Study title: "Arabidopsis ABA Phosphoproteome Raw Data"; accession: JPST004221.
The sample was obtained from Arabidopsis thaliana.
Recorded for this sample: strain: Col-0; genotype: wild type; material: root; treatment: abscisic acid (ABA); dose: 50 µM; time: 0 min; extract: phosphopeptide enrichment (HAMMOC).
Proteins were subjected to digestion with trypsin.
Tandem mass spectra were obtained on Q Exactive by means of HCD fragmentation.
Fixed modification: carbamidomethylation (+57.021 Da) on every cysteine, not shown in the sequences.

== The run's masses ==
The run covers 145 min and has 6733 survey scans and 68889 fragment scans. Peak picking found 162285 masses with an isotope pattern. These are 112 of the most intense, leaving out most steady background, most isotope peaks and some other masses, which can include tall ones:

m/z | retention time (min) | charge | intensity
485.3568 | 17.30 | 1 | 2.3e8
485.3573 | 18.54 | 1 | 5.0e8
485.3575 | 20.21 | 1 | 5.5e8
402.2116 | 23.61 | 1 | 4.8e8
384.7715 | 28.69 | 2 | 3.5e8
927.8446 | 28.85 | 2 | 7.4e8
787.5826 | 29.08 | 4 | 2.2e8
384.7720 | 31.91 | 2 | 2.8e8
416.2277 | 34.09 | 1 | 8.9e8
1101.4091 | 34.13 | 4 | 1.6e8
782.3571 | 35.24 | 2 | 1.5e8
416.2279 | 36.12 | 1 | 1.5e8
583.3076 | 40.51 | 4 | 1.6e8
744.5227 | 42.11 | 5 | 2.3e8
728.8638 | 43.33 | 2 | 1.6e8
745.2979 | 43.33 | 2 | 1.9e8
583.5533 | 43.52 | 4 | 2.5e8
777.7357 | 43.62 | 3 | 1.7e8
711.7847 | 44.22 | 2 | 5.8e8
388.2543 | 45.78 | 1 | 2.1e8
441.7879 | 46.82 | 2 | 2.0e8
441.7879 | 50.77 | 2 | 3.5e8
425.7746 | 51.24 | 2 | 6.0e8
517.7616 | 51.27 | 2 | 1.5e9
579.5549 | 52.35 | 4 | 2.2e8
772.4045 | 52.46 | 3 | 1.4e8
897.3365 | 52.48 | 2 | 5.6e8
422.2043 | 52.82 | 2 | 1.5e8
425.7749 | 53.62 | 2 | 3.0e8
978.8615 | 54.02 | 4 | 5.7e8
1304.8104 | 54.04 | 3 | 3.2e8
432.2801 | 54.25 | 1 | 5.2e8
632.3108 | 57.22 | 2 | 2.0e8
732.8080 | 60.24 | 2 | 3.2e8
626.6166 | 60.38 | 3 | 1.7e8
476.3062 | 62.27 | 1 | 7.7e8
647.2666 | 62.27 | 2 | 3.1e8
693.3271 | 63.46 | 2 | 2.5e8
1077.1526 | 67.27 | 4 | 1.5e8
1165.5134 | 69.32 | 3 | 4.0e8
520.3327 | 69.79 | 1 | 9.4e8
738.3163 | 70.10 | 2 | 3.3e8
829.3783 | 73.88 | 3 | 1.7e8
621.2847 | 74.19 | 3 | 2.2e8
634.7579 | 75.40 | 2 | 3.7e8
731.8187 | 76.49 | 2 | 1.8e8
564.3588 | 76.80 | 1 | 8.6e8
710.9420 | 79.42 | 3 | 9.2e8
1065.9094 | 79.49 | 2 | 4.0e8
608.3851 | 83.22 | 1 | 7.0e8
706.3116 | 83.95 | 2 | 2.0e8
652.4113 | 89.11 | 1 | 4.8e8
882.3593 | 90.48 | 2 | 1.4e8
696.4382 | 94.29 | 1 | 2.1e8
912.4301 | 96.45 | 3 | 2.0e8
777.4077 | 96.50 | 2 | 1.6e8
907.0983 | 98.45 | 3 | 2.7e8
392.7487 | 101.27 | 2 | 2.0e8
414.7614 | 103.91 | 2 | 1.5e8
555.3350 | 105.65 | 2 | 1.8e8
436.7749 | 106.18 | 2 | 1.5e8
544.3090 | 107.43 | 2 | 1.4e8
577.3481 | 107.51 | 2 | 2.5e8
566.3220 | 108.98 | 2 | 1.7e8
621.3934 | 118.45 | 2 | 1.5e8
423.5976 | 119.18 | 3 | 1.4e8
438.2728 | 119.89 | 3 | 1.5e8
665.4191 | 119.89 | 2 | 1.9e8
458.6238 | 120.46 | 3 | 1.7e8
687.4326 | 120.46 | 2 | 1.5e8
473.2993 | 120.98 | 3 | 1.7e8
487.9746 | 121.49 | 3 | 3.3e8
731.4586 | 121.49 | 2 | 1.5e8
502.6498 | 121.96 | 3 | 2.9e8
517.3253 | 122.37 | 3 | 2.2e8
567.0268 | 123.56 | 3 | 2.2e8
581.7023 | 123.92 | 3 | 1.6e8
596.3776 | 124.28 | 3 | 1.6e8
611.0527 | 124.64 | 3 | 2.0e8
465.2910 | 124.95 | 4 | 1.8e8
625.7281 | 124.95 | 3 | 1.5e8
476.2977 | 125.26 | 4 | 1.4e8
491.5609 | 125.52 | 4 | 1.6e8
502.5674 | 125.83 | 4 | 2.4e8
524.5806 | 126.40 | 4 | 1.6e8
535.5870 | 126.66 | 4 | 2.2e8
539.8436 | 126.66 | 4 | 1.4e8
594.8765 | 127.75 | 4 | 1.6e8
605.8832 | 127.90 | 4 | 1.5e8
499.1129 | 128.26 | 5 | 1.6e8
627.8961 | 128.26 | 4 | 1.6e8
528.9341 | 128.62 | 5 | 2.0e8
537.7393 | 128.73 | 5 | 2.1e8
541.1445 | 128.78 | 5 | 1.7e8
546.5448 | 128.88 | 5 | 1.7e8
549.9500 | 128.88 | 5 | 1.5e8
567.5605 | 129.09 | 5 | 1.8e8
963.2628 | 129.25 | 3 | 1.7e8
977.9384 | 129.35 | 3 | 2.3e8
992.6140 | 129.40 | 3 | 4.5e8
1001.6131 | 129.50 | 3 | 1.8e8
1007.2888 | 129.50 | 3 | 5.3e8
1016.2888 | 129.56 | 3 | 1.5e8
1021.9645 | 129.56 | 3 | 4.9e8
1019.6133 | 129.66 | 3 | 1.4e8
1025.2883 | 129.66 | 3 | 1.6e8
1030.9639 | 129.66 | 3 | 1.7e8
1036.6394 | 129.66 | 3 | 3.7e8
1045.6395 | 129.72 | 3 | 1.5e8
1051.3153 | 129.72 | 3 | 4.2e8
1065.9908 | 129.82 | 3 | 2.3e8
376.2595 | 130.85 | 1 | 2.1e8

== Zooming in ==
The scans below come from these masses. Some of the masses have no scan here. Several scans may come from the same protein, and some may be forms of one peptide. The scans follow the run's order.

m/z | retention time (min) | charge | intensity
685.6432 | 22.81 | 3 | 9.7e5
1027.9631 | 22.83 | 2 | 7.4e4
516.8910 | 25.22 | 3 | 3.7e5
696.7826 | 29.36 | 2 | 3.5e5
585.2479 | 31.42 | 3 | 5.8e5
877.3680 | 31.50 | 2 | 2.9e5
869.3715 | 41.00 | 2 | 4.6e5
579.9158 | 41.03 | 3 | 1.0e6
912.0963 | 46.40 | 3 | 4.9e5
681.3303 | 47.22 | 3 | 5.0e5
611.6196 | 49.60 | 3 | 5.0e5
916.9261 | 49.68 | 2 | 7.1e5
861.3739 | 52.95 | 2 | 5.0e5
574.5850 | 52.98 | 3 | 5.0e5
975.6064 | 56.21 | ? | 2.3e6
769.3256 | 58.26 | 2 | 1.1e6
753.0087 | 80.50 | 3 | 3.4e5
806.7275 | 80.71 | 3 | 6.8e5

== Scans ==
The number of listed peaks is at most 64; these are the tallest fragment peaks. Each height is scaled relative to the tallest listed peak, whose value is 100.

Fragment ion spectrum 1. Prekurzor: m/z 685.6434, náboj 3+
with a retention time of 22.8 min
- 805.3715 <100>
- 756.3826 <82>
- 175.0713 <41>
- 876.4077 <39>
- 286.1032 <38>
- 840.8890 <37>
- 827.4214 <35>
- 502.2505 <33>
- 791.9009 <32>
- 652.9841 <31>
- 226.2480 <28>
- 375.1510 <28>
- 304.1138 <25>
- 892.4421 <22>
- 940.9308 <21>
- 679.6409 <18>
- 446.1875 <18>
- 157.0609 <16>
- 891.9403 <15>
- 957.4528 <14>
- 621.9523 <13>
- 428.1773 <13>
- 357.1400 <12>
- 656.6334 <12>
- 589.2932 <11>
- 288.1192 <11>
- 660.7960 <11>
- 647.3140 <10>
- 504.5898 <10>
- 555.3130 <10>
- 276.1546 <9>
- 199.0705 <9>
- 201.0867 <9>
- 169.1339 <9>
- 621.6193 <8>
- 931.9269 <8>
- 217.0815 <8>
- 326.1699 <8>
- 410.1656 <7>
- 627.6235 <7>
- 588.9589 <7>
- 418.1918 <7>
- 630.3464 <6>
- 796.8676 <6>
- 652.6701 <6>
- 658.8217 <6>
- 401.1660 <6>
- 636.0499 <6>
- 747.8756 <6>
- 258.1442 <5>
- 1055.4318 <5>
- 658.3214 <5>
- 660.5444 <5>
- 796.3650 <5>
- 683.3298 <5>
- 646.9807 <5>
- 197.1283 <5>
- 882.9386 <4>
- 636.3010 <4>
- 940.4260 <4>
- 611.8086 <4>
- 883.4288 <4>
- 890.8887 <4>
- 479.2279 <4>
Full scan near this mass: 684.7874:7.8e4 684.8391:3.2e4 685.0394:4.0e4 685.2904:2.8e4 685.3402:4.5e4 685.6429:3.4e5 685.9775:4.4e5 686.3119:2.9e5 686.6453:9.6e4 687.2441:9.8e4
Rank 1: SSEAAPVETKS(ph)EEKPEEK (99%)
Peak identities: y2 276.1546, y4 502.2505, y5 630.3464, y8 1055.4318, y13++ 805.3715, y14++ 840.8890, y15++ 876.4077, y16++ 940.9308, y16+++ 627.6235, y17+++ 656.6334, b2 175.0713, b3 304.1138, b4 375.1510, b5 446.1875, y2-H2O 258.1442, y8-H3PO4 957.4528, y8-H3PO4++ 479.2279, y11-H3PO4++ 658.3214, y13-H3PO4++ 756.3826, y13-H2O++ 796.3650, y14-H3PO4++ 791.9009, y15-H3PO4++ 827.4214, y16-H3PO4++ 891.9403, y16-H2O++ 931.9269, b2-H2O 157.0609, b3-H2O 286.1032, b4-H2O 357.1400, b5-H2O 428.1773, a5 418.1918, precursor-H3PO4+++ 652.9841, precursor-H2O+++ 679.6409, PV-CO internal 169.1339, PV internal 197.1283, SE-H2O internal 199.0705, EA internal 201.0867, SE internal 217.0815, SEA internal 288.1192, PVE internal 326.1699, PVETK internal 555.3130, y11-H3PO4++ 13C 658.8217, y13-H2O++ 13C 796.8676, y16-H3PO4++ 13C 892.4421

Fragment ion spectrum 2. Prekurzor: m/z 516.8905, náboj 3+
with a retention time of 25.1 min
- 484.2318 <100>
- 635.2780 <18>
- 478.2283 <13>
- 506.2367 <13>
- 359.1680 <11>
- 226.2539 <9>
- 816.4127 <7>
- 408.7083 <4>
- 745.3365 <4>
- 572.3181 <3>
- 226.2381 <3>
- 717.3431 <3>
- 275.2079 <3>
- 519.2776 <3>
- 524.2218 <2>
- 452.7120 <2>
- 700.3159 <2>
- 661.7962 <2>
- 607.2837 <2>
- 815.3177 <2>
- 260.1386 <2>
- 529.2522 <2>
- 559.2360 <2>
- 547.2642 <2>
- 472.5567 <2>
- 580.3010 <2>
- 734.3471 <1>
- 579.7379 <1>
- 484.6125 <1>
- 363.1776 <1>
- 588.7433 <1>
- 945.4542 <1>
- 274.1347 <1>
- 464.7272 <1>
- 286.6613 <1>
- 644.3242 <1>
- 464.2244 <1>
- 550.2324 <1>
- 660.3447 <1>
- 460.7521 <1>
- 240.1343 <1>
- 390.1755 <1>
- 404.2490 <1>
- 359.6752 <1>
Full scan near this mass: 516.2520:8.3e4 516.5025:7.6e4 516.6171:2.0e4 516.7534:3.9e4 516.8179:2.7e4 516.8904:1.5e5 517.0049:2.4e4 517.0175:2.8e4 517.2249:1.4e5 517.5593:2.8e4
Rank 1: RSDFEVS(ph)EDEKK (99%)
Peak identities: y2 275.2079, y3 404.2490, y4 519.2776, y6 815.3177, b3 359.1680, b4 506.2367, b5 635.2780, b6 734.3471, y6-H3PO4 717.3431, y7-H3PO4 816.4127, y7-H3PO4++ 408.7083, y8-H3PO4 945.4542, b9-H3PO4++ 524.2218, b10-H3PO4++ 588.7433, a5 607.2837, precursor-H3PO4+++ 484.2318

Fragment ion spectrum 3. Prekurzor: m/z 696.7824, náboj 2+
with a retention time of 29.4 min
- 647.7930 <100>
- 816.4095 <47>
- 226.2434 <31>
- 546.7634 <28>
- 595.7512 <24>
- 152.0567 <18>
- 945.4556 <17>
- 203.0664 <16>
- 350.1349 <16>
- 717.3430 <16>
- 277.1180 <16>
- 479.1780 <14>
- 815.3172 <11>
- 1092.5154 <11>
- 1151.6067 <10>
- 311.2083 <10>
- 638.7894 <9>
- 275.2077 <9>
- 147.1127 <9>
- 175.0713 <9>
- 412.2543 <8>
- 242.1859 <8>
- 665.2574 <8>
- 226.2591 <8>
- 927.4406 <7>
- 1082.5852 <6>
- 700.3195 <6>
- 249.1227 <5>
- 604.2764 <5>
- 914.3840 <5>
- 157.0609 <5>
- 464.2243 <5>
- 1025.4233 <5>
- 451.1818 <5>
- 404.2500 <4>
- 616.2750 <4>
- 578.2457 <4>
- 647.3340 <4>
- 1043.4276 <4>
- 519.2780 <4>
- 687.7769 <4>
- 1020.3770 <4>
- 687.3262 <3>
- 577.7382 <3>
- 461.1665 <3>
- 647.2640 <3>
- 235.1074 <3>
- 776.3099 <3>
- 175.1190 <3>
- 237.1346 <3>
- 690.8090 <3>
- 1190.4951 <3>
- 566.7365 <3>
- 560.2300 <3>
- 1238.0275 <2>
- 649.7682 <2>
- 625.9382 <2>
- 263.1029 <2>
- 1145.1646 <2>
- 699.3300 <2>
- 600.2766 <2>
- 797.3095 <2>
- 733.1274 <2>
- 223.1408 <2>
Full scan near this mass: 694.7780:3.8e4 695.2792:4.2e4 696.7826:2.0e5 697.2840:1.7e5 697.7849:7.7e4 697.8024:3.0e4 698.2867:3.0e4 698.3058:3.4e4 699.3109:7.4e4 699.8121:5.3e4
Against scan 2, the neutral mass is about 156.10 Da lighter. The peaks in common include that scan's y2, y3, y4 and y6. Shifted by that mass: scan 2's b3 to 203.0664 (b2 here), b4 to 350.1349 (b3 here), b5 to 479.1780 (b4 here), b6 to 578.2457 (b5 here).
Rank 1: SDFEVS(ph)EDEKK (99%)
Peak identities: y1 147.1127, y2 275.2077, y3 404.2500, y4 519.2780, y6 815.3172, y7 914.3840, y8 1043.4276, y9 1190.4951, y9++ 595.7512, b2 203.0664, b3 350.1349, b4 479.1780, b5 578.2457, y6-H3PO4 717.3430, y6-H2O 797.3095, y7-H3PO4 816.4095, y8-H3PO4 945.4556, y8-H2O 1025.4233, y9-H3PO4 1092.5154, y9-H3PO4++ 546.7634, y10-H3PO4++ 604.2764, b4-H2O 461.1665, b5-H2O 560.2300, b6-H3PO4 647.2640, b7-H3PO4 776.3099, b9-H3PO4 1020.3770, a2 175.0713, a4 451.1818, precursor-H3PO4++ 647.7930, precursor-H2O++ 687.7769, DF-CO internal 235.1074, FE-CO internal 249.1227, DF internal 263.1029, FE internal 277.1180

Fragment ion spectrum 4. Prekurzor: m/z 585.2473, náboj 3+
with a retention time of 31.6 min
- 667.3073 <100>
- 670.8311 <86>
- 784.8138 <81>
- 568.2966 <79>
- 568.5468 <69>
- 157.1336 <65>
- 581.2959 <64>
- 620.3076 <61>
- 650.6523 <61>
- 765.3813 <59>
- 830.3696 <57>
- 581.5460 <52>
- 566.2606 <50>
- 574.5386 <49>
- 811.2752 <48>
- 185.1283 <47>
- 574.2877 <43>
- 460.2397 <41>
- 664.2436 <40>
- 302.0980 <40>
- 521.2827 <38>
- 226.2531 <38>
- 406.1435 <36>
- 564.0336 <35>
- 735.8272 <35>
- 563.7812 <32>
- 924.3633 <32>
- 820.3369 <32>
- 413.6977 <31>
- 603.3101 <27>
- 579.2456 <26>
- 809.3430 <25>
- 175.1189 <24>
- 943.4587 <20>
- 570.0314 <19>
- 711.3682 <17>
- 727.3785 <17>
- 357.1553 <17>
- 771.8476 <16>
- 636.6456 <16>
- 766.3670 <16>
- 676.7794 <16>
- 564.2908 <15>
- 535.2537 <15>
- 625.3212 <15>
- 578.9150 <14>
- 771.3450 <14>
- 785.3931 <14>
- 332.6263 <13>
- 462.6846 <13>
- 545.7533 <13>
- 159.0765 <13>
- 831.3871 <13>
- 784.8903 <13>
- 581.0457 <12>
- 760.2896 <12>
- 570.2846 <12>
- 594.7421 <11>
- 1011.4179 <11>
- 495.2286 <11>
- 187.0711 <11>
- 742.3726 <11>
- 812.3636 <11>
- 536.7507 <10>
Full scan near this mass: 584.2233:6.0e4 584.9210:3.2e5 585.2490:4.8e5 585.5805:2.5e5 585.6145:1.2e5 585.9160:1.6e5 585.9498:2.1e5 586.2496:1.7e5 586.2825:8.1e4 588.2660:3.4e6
Rank 1: DRS(ph)PQM(ox)LYTGSM(ox)QK (90%)
Peak identities: y5 566.2606, y6 667.3073, y7 830.3696, y8 943.4587, y9++ 545.7533, b5 664.2436, b5++ 332.6263, b6 811.2752, b6++ 406.1435, b7 924.3633, b7++ 462.6846, b9++ 594.7421, y6-CH4SO 603.3101, y7-CH4SO 766.3670, y7-H2O 812.3636, b6-H3PO4++ 357.1553, b7-H3PO4++ 413.6977, b8-H3PO4++ 495.2286, precursor-H2O+++ 579.2456

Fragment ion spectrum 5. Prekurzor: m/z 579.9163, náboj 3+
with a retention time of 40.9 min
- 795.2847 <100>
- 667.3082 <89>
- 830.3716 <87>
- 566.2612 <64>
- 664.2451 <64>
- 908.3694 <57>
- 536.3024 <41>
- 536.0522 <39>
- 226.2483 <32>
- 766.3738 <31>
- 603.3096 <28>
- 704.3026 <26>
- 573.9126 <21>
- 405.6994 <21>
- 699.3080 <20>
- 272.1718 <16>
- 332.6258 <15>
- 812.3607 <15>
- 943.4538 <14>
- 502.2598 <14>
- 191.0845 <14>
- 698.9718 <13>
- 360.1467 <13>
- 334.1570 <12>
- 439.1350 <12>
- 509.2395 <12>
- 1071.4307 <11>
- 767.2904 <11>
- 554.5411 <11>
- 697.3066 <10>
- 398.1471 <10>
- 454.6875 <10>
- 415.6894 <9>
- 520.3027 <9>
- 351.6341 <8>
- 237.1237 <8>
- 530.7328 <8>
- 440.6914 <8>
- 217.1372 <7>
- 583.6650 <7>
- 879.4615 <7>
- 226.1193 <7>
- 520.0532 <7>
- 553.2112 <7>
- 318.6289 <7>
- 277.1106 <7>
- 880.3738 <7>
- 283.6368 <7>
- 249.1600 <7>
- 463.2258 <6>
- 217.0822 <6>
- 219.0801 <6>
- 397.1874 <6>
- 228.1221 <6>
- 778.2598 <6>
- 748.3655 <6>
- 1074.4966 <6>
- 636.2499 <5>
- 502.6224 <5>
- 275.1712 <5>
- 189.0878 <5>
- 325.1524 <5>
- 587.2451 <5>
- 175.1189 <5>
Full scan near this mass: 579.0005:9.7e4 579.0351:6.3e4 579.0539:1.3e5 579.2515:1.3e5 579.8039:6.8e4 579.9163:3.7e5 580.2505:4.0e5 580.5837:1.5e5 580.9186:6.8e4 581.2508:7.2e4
Compared with scan 4, the neutral mass is about 15.99 Da lighter. Recurring here: scan 4's b5, b5++, y5, y6, y7 and y8. Shifted by that mass, divided by the ion's charge: scan 4's b6 to 795.2847, b6++ to 398.1471, b7 to 908.3694, b7++ to 454.6875.
Rank 1: DRS(ph)PQMLYTGSM(ox)QK (99%)
Peak identities: y2 275.1712, y4 509.2395, y5 566.2612, y5++ 283.6368, y6 667.3082, y6++ 334.1570, y7 830.3716, y7++ 415.6894, y8 943.4538, y9 1074.4966, b3 439.1350, b5 664.2451, b5++ 332.6258, b6 795.2847, b6++ 398.1471, b7 908.3694, b7++ 454.6875, b8 1071.4307, y5-CH4SO 502.2598, y6-CH4SO 603.3096, y6-H2O++ 325.1524, y7-CH4SO 766.3738, y7-H2O 812.3607, y8-CH4SO 879.4615, y8-H2O++ 463.2258, b6-H3PO4 697.3066, b6-NH3 778.2598, b7-H3PO4++ 405.6994, a5 636.2499, a6 767.2904, a7 880.3738, precursor-H2O+++ 573.9126, PQ internal 226.1193

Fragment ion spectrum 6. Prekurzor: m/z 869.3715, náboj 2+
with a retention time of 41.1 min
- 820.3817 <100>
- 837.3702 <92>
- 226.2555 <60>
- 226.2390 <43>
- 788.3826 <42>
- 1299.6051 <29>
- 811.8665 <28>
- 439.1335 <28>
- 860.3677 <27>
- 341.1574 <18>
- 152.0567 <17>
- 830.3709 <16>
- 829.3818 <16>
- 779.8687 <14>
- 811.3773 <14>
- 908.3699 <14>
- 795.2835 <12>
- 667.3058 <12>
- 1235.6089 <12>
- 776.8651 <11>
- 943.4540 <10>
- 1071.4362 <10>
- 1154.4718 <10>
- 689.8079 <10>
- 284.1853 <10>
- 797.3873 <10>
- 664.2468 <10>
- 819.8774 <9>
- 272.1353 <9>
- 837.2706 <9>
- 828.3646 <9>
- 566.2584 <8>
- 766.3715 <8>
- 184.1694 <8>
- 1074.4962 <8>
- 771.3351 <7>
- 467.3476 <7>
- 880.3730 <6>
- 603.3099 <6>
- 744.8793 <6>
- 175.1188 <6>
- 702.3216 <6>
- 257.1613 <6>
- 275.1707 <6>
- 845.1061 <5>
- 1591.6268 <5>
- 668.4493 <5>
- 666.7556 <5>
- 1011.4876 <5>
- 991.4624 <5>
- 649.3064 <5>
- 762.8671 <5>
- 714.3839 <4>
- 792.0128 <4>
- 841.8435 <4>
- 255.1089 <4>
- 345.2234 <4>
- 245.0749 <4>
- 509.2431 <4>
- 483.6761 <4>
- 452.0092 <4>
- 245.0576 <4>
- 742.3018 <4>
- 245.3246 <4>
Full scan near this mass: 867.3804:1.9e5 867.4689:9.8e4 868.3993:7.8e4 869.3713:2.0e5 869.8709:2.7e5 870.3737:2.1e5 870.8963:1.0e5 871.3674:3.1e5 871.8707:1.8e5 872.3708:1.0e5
Same neutral mass as scan 5, in a different charge state and at about the same time. The peaks in common include that scan's b8, y2, y4, y5, y6, y7, y8 and y9.
Rank 1: DRS(ph)PQMLYTGSM(ox)QK (99%)
Peak identities: y2 275.1707, y4 509.2431, y5 566.2584, y6 667.3058, y7 830.3709, y8 943.4540, y9 1074.4962, y11 1299.6051, b2 272.1353, b3 439.1335, b5 664.2468, b6 795.2835, b7 908.3699, b8 1071.4362, b13 1591.6268, y2-H2O 257.1613, y6-CH4SO 603.3099, y7-CH4SO 766.3715, y11-CH4SO 1235.6089, y13-H3PO4++ 762.8671, b2-NH3 255.1089, b3-H3PO4 341.1574, b9-H2O 1154.4718, a7 880.3730, precursor-H3PO4++ 820.3817, precursor-CH4SO++ 837.3702, precursor-H2O++ 860.3677

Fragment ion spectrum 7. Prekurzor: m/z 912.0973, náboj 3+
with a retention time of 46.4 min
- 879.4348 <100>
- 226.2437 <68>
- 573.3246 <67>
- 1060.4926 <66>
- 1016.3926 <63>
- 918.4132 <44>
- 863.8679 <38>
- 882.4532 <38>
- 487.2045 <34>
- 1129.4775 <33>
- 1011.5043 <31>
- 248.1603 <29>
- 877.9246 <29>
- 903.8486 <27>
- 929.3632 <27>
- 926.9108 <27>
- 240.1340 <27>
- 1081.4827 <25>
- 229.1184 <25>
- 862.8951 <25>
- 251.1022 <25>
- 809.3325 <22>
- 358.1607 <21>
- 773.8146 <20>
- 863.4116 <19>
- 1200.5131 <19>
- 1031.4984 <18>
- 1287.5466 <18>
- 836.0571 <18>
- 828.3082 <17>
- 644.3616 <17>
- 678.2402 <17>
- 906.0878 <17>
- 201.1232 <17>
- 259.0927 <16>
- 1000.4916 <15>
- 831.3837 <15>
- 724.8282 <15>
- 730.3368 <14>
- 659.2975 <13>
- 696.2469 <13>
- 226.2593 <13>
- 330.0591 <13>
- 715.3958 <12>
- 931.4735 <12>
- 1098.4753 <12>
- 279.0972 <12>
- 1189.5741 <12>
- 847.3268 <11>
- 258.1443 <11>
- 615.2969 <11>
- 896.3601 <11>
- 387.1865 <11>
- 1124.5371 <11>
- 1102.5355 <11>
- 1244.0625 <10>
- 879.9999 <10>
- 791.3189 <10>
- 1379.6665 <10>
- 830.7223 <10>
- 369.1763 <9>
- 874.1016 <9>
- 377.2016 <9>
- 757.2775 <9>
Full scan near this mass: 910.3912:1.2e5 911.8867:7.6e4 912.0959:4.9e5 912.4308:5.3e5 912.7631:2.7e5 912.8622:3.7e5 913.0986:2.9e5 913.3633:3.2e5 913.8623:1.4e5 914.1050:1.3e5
Rank 1: VEEEKPAVPAAEEEKS(ph)SEAAPVETK (90%); else VEEEKPAVPAAEEEKSS(ph)EAAPVETK (5%)
These differ only in where the modification sits.
Peak identities (top candidate): y2 248.1603, y3 377.2016, y5 573.3246, y6 644.3616, y7 715.3958, y9 931.4735, y10 1098.4753, y17++ 926.9108, y20++ 1060.4926, y21++ 1124.5371, y23+++ 836.0571, b2 229.1184, b3 358.1607, b4 487.2045, b5 615.2969, b8 882.4532, b13 1379.6665, b20++ 1081.4827, b23++ 1244.0625, y10-H3PO4 1000.4916, y17-H3PO4++ 877.9246, y20-H3PO4++ 1011.5043, a2 201.1232, precursor-H3PO4+++ 879.4348, precursor-H2O+++ 906.0878, PAA internal 240.1340, EK internal 258.1443, EE internal 259.0927, PAAE internal 369.1763, EEK internal 387.1865

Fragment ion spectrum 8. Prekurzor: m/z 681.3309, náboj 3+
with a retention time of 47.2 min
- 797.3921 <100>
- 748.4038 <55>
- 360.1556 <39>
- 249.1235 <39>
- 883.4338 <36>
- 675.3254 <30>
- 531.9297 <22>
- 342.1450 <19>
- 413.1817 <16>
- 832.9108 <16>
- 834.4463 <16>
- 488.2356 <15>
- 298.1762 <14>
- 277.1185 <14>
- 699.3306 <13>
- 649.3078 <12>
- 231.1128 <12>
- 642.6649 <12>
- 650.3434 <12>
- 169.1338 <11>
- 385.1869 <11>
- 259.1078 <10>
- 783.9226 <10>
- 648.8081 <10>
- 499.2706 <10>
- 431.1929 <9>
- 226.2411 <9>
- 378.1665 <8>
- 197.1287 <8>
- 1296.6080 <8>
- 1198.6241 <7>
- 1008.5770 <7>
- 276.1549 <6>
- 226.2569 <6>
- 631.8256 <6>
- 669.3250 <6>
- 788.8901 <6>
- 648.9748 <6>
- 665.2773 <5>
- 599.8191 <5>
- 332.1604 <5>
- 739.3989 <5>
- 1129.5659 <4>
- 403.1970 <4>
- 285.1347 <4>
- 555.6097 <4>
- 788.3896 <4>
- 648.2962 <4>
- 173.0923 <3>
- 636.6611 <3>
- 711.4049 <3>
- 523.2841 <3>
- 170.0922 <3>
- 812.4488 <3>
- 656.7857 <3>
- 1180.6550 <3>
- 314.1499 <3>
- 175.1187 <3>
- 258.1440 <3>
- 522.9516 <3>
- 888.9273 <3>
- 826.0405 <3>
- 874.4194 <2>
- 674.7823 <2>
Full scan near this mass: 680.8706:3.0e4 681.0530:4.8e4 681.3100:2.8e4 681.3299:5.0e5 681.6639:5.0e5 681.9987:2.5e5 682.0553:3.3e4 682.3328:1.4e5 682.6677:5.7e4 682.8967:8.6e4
Rank 1: EFTAPVTPVKEEKT(ph)EEK (99%)
Peak identities: y2 276.1549, y10 1296.6080, y10++ 648.8081, y11++ 699.3306, y13++ 797.3921, y14++ 832.9108, y14+++ 555.6097, y15++ 883.4338, b2 277.1185, b3 378.1665, y2-H2O 258.1440, y4-H3PO4 488.2356, y7-H3PO4 874.4194, y10-H3PO4 1198.6241, y10-H3PO4++ 599.8191, y11-H3PO4++ 650.3434, y13-H3PO4++ 748.4038, y13-H2O++ 788.3896, y14-H3PO4++ 783.9226, y15-H3PO4++ 834.4463, b2-H2O 259.1078, b3-H2O 360.1556, b4-H2O 431.1929, a2 249.1235, precursor-H2O+++ 675.3254, PV-CO internal 169.1338, TA internal 173.0923, PV internal 197.1287, PVT internal 298.1762, PVKEEK internal 711.4049, y10++ 13C 649.3078, y13-H2O++ 13C 788.8901

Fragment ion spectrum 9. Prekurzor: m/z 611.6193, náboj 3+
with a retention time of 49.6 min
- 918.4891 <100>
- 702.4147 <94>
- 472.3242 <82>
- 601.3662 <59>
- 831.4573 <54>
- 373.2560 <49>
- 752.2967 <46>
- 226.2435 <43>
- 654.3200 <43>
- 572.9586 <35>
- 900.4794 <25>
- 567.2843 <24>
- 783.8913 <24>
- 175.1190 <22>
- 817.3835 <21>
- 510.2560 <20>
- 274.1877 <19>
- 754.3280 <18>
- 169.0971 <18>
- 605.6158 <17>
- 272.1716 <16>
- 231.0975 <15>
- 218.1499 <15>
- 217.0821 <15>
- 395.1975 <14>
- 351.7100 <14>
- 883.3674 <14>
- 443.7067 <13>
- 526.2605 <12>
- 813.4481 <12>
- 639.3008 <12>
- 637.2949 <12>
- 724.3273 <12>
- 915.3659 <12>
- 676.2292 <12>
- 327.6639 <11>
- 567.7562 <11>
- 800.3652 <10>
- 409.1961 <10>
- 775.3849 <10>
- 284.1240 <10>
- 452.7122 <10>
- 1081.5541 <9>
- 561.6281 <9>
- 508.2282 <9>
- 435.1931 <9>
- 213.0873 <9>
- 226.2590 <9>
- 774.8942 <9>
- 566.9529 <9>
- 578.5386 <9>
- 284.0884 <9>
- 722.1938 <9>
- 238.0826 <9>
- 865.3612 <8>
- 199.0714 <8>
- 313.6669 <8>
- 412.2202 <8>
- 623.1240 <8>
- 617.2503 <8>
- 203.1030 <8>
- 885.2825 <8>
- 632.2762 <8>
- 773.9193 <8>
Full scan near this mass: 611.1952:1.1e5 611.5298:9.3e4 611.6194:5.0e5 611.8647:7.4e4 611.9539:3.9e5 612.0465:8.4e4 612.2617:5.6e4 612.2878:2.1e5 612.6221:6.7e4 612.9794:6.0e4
Rank 1: S(ph)VDKNQYSETEVVVR (99%)
Peak identities: y1 175.1190, y2 274.1877, y3 373.2560, y4 472.3242, y5 601.3662, y6 702.4147, y6++ 351.7100, y7 831.4573, y8 918.4891, y9 1081.5541, y13++ 783.8913, b6 752.2967, b7 915.3659, y7-H2O 813.4481, y8-H2O 900.4794, y13-NH3++ 775.3849, b2-H3PO4 169.0971, b3-H3PO4 284.1240, b4-H3PO4 412.2202, b5-H3PO4 526.2605, b6-H3PO4 654.3200, b6-H3PO4++ 327.6639, b7-H3PO4 817.3835, b7-H3PO4++ 409.1961, b8-H3PO4++ 452.7122, b10-H3PO4++ 567.7562, b11-H3PO4++ 632.2762, precursor-H2O+++ 605.6158, SE-H2O internal 199.0714, ET-CO internal 203.1030, ET-H2O internal 213.0873, SE internal 217.0821, ET internal 231.0975

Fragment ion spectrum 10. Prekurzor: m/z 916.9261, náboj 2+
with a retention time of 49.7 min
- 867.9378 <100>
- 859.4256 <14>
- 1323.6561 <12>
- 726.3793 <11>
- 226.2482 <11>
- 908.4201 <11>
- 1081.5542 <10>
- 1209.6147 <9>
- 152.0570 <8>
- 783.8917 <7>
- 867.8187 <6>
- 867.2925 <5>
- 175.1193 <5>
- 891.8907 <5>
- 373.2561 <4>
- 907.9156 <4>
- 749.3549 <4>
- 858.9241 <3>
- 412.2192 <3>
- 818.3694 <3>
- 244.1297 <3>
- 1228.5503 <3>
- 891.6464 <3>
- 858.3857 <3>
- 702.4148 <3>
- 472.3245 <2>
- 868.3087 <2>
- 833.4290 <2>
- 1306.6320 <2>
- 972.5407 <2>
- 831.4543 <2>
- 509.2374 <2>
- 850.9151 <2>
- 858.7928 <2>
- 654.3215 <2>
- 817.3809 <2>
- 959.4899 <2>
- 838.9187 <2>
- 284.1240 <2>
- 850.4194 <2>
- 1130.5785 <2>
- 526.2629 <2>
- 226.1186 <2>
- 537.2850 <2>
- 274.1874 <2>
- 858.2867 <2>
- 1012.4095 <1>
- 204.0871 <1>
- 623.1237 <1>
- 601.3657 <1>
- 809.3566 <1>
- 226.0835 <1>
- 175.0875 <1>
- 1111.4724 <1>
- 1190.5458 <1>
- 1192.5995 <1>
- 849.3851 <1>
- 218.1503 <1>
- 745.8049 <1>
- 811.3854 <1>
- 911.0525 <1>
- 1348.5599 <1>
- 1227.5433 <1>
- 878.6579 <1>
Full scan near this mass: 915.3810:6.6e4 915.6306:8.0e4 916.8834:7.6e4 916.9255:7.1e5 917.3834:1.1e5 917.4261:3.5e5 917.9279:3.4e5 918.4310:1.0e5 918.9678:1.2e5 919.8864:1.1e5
Same neutral mass as scan 9, in a different charge state and at about the same time. The peaks in common include scan 9's y2, y3, y4, y5, y6, y7, y9 and y13++.
Rank 1: S(ph)VDKNQYSETEVVVR (99%)
Peak identities: y1 175.1193, y2 274.1874, y3 373.2561, y4 472.3245, y5 601.3657, y6 702.4148, y7 831.4543, y9 1081.5542, y10 1209.6147, y11 1323.6561, y12++ 726.3793, y13++ 783.8917, y14++ 833.4290, y11-NH3 1306.6320, b3-H3PO4 284.1240, b4-H3PO4 412.2192, b5-H3PO4 526.2629, b6-H3PO4 654.3215, b7-H3PO4 817.3809, precursor-H3PO4++ 867.9378, precursor-H2O++ 907.9156, precursor-NH3++ 908.4201, DK internal 244.1297

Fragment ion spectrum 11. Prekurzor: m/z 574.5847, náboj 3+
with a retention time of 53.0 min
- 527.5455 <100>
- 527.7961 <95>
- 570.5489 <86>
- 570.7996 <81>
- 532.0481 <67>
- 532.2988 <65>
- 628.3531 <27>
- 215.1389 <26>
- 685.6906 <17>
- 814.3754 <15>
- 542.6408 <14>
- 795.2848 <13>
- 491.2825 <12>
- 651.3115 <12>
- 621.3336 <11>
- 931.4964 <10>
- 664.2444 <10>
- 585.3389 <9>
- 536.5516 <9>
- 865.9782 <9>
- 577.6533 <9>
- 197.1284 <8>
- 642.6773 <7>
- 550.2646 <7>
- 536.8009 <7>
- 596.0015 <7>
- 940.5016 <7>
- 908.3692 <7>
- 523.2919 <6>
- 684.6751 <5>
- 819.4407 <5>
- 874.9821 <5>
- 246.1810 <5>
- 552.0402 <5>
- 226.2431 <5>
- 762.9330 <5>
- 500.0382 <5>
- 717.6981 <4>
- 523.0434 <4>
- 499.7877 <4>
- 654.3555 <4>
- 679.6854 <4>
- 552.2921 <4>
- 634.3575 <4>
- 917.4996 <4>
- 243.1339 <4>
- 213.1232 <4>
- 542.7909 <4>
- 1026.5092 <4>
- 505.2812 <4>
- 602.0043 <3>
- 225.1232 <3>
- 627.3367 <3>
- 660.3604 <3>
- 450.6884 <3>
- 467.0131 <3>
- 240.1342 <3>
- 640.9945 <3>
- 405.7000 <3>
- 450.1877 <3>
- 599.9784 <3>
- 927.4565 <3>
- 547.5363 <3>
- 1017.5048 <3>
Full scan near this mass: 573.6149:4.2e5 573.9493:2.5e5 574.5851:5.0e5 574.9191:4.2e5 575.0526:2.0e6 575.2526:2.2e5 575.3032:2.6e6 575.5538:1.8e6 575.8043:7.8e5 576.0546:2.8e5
Against scan 5, the neutral mass is about 15.99 Da lighter. Shared peaks include that scan's b5, b6 and b7. Moved by the same mass: that scan's y5 to 550.2646, y6 to 651.3115, y7 to 814.3754, y8 to 927.4565.
Rank 1: DRS(ph)PQMLYTGSMQK (90%)
Peak identities: y5 550.2646, y6 651.3115, y7 814.3754, y8 927.4565, b5 664.2444, b6 795.2848, b7 908.3692, b7-H3PO4++ 405.7000

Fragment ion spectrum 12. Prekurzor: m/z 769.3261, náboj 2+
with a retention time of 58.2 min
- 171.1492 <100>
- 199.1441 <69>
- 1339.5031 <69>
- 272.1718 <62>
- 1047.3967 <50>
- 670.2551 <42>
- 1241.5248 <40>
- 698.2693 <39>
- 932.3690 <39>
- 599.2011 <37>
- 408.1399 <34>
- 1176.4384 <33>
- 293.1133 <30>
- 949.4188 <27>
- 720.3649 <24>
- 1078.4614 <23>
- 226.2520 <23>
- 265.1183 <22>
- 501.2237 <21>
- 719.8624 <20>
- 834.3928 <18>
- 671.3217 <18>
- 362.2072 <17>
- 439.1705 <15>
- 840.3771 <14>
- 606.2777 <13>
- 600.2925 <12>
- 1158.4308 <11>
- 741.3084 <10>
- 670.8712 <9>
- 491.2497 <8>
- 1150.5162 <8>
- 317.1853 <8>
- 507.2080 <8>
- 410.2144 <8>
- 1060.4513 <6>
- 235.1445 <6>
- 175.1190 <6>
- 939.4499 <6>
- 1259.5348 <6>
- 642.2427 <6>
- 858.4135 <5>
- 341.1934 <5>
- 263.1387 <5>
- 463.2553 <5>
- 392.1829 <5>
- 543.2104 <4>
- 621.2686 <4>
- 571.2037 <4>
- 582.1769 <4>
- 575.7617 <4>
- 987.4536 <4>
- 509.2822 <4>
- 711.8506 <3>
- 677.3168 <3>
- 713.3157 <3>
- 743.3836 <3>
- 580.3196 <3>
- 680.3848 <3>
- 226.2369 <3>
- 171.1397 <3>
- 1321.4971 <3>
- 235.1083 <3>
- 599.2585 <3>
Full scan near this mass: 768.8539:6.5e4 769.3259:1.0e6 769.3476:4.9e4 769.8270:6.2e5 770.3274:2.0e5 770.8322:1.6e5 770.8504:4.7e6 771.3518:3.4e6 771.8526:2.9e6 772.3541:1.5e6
Rank 1: VVYEDYAVCS(ph)PR (99%)
Peak identities: y1 175.1190, y2 272.1718, y3 439.1705, y4 599.2011, y5 698.2693, y7 932.3690, y8 1047.3967, y9 1176.4384, y10 1339.5031, y10++ 670.2551, b2 199.1441, b3 362.2072, b4 491.2497, b5 606.2777, b7 840.3771, b8 939.4499, y3-H3PO4 341.1934, y4-H3PO4 501.2237, y4-NH3 582.1769, y5-H3PO4 600.2925, y7-H3PO4 834.3928, y8-H3PO4 949.4188, y9-H3PO4 1078.4614, y9-H2O 1158.4308, y10-H3PO4 1241.5248, y10-H2O 1321.4971, y10-H3PO4++ 621.2686, a2 171.1492, a4 463.2553, YA internal 235.1083, VY-CO internal 235.1445, VY internal 263.1387, YE-CO internal 265.1183, YE internal 293.1133, VYE internal 392.1829, YED internal 408.1399, VYED internal 507.2080, YEDY internal 571.2037

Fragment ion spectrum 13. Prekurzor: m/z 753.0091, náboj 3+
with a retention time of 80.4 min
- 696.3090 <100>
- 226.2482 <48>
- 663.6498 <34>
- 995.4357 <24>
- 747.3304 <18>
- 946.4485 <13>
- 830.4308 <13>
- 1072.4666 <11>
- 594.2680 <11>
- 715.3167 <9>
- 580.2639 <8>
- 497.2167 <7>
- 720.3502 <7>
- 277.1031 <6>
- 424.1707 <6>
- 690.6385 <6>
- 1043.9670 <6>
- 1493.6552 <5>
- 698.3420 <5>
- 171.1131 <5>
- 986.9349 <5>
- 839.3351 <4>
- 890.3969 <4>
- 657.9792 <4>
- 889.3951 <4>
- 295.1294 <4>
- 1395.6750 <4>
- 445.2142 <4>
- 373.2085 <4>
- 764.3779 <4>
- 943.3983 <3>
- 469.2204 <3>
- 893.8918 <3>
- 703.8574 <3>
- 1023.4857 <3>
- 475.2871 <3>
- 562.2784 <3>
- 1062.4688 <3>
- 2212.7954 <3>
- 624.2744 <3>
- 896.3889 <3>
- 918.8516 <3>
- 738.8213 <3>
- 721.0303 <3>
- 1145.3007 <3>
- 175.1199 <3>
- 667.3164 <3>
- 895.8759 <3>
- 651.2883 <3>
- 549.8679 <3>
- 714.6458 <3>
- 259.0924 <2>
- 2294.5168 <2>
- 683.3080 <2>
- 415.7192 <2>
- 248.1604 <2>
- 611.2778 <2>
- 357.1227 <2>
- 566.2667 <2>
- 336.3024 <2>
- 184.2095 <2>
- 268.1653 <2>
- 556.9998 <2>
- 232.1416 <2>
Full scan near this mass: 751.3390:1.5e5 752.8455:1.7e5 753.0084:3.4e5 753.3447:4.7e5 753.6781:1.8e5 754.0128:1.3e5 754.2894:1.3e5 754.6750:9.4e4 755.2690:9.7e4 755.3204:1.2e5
Rank 1: LGPPDFHPPTSNS(ph)PEENLTK (75%); else LGPPDFHPPTS(ph)NSPEENLTK (10%)
These differ only in where the modification sits.
Peak identities (top candidate): y2 248.1604, y4 475.2871, y7 830.4308, y7++ 415.7192, y13 1493.6552, y13++ 747.3304, y15++ 889.3951, y17++ 995.4357, y18++ 1043.9670, y18+++ 696.3090, y19++ 1072.4666, y19+++ 715.3167, b2 171.1131, b3 268.1653, b7 764.3779, y13-H3PO4 1395.6750, y13-H3PO4++ 698.3420, y13-NH3++ 738.8213, y17-H3PO4++ 946.4485, y17-NH3++ 986.9349, y19-H3PO4++ 1023.4857, precursor-H3PO4+++ 720.3502, PDFH internal 497.2167, PPDFH internal 594.2680

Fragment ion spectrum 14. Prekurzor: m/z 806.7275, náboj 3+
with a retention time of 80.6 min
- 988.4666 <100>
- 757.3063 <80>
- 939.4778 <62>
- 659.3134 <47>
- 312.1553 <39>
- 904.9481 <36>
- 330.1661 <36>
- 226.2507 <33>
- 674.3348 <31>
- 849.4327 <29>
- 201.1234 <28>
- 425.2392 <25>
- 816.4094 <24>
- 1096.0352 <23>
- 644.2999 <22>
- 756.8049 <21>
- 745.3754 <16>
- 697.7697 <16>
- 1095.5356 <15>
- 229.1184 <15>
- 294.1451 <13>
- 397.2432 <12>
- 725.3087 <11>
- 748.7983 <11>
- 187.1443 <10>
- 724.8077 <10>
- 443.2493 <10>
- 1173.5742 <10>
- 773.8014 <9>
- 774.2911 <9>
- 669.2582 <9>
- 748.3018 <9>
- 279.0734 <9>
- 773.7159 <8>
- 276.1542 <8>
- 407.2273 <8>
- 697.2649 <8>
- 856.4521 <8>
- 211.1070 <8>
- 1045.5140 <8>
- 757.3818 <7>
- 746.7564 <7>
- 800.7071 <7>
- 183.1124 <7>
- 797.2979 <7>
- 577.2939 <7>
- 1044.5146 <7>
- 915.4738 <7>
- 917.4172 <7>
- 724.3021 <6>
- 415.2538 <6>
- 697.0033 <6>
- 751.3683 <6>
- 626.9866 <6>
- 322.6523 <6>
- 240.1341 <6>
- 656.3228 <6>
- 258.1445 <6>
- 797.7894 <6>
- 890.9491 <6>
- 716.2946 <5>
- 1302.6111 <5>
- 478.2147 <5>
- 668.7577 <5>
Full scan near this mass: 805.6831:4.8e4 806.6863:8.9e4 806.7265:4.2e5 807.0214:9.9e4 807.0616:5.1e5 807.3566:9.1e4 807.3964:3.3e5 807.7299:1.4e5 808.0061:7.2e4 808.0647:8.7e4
Rank 1: EVTIPT(ph)PVAEKEEVAAPVSDEK (99%)
Peak identities: y2 276.1542, y4 478.2147, y5 577.2939, y6 674.3348, y7 745.3754, y8 816.4094, y9 915.4738, y10 1044.5146, y11 1173.5742, y14++ 751.3683, y16++ 849.4327, y19+++ 697.0033, y20++ 1095.5356, b2 229.1184, b3 330.1661, b4 443.2493, b9 988.4666, y2-H2O 258.1445, y6-H2O 656.3228, y17-H3PO4++ 890.9491, y18-H3PO4++ 939.4778, b2-H2O 211.1070, b3-H2O 312.1553, b4-H2O 425.2392, a2 201.1234, a4 415.2538, AAP internal 240.1341, PT(ph) internal 279.0734, y10 13C 1045.5140, y20++ 13C 1096.0352

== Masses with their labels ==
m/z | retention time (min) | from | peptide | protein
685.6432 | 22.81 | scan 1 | SSEAAPVETKS(ph)EEKPEEK | PATL1
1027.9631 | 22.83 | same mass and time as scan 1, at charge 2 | SSEAAPVETKS(ph)EEKPEEK | PATL1
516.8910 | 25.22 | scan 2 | RSDFEVS(ph)EDEKK | SFH5
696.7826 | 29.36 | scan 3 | SDFEVS(ph)EDEKK | SFH5 (or a close relative)
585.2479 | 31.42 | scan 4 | DRS(ph)PQM(ox)LYTGSM(ox)QK | MED12
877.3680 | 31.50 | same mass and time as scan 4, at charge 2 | DRS(ph)PQM(ox)LYTGSM(ox)QK | MED12
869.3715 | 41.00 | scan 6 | DRS(ph)PQMLYTGSM(ox)QK | MED12
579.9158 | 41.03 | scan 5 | DRS(ph)PQMLYTGSM(ox)QK | MED12
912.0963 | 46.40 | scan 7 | VEEEKPAVPAAEEEKS(ph)SEAAPVETK (site uncertain) | PATL1
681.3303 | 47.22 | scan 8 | EFTAPVTPVKEEKT(ph)EEK | PATL1
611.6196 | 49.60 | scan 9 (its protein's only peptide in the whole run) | S(ph)VDKNQYSETEVVVR | MEB1 (rests on one peptide)
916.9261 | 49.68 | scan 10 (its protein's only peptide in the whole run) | S(ph)VDKNQYSETEVVVR | MEB1 (rests on one peptide)
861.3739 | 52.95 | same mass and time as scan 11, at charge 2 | DRS(ph)PQMLYTGSMQK | MED12
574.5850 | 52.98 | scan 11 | DRS(ph)PQMLYTGSMQK | MED12
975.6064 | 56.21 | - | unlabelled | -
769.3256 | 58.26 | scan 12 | VVYEDYAVCS(ph)PR | MED12
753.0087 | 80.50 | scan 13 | LGPPDFHPPTSNS(ph)PEENLTK (site uncertain) | MED12
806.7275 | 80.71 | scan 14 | EVTIPT(ph)PVAEKEEVAAPVSDEK | PATL1

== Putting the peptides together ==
- Scans 1, 7, 8 and 14: 4 peptides of Patellin-1 (PATL1, Q56WK6). These scans cover residues 27-48, 112-128 and 153-185 of its 573 residues.
- Scans 2 and 3: 2 peptides of Phosphatidylinositol/phosphatidylcholine transfer protein SFH5 (SFH5, Q8GXC6). These scans cover residues 26-37 of its 612 residues. 1 of the peptides could also come from a close relative.
- Scans 4, 5, 6, 11, 12 and 13: 3 peptides of Mediator of RNA polymerase II transcription subunit 12 (MED12, H3K2Y6). These scans cover residues 63-82, 275-288 and 2003-2014 of its 2235 residues.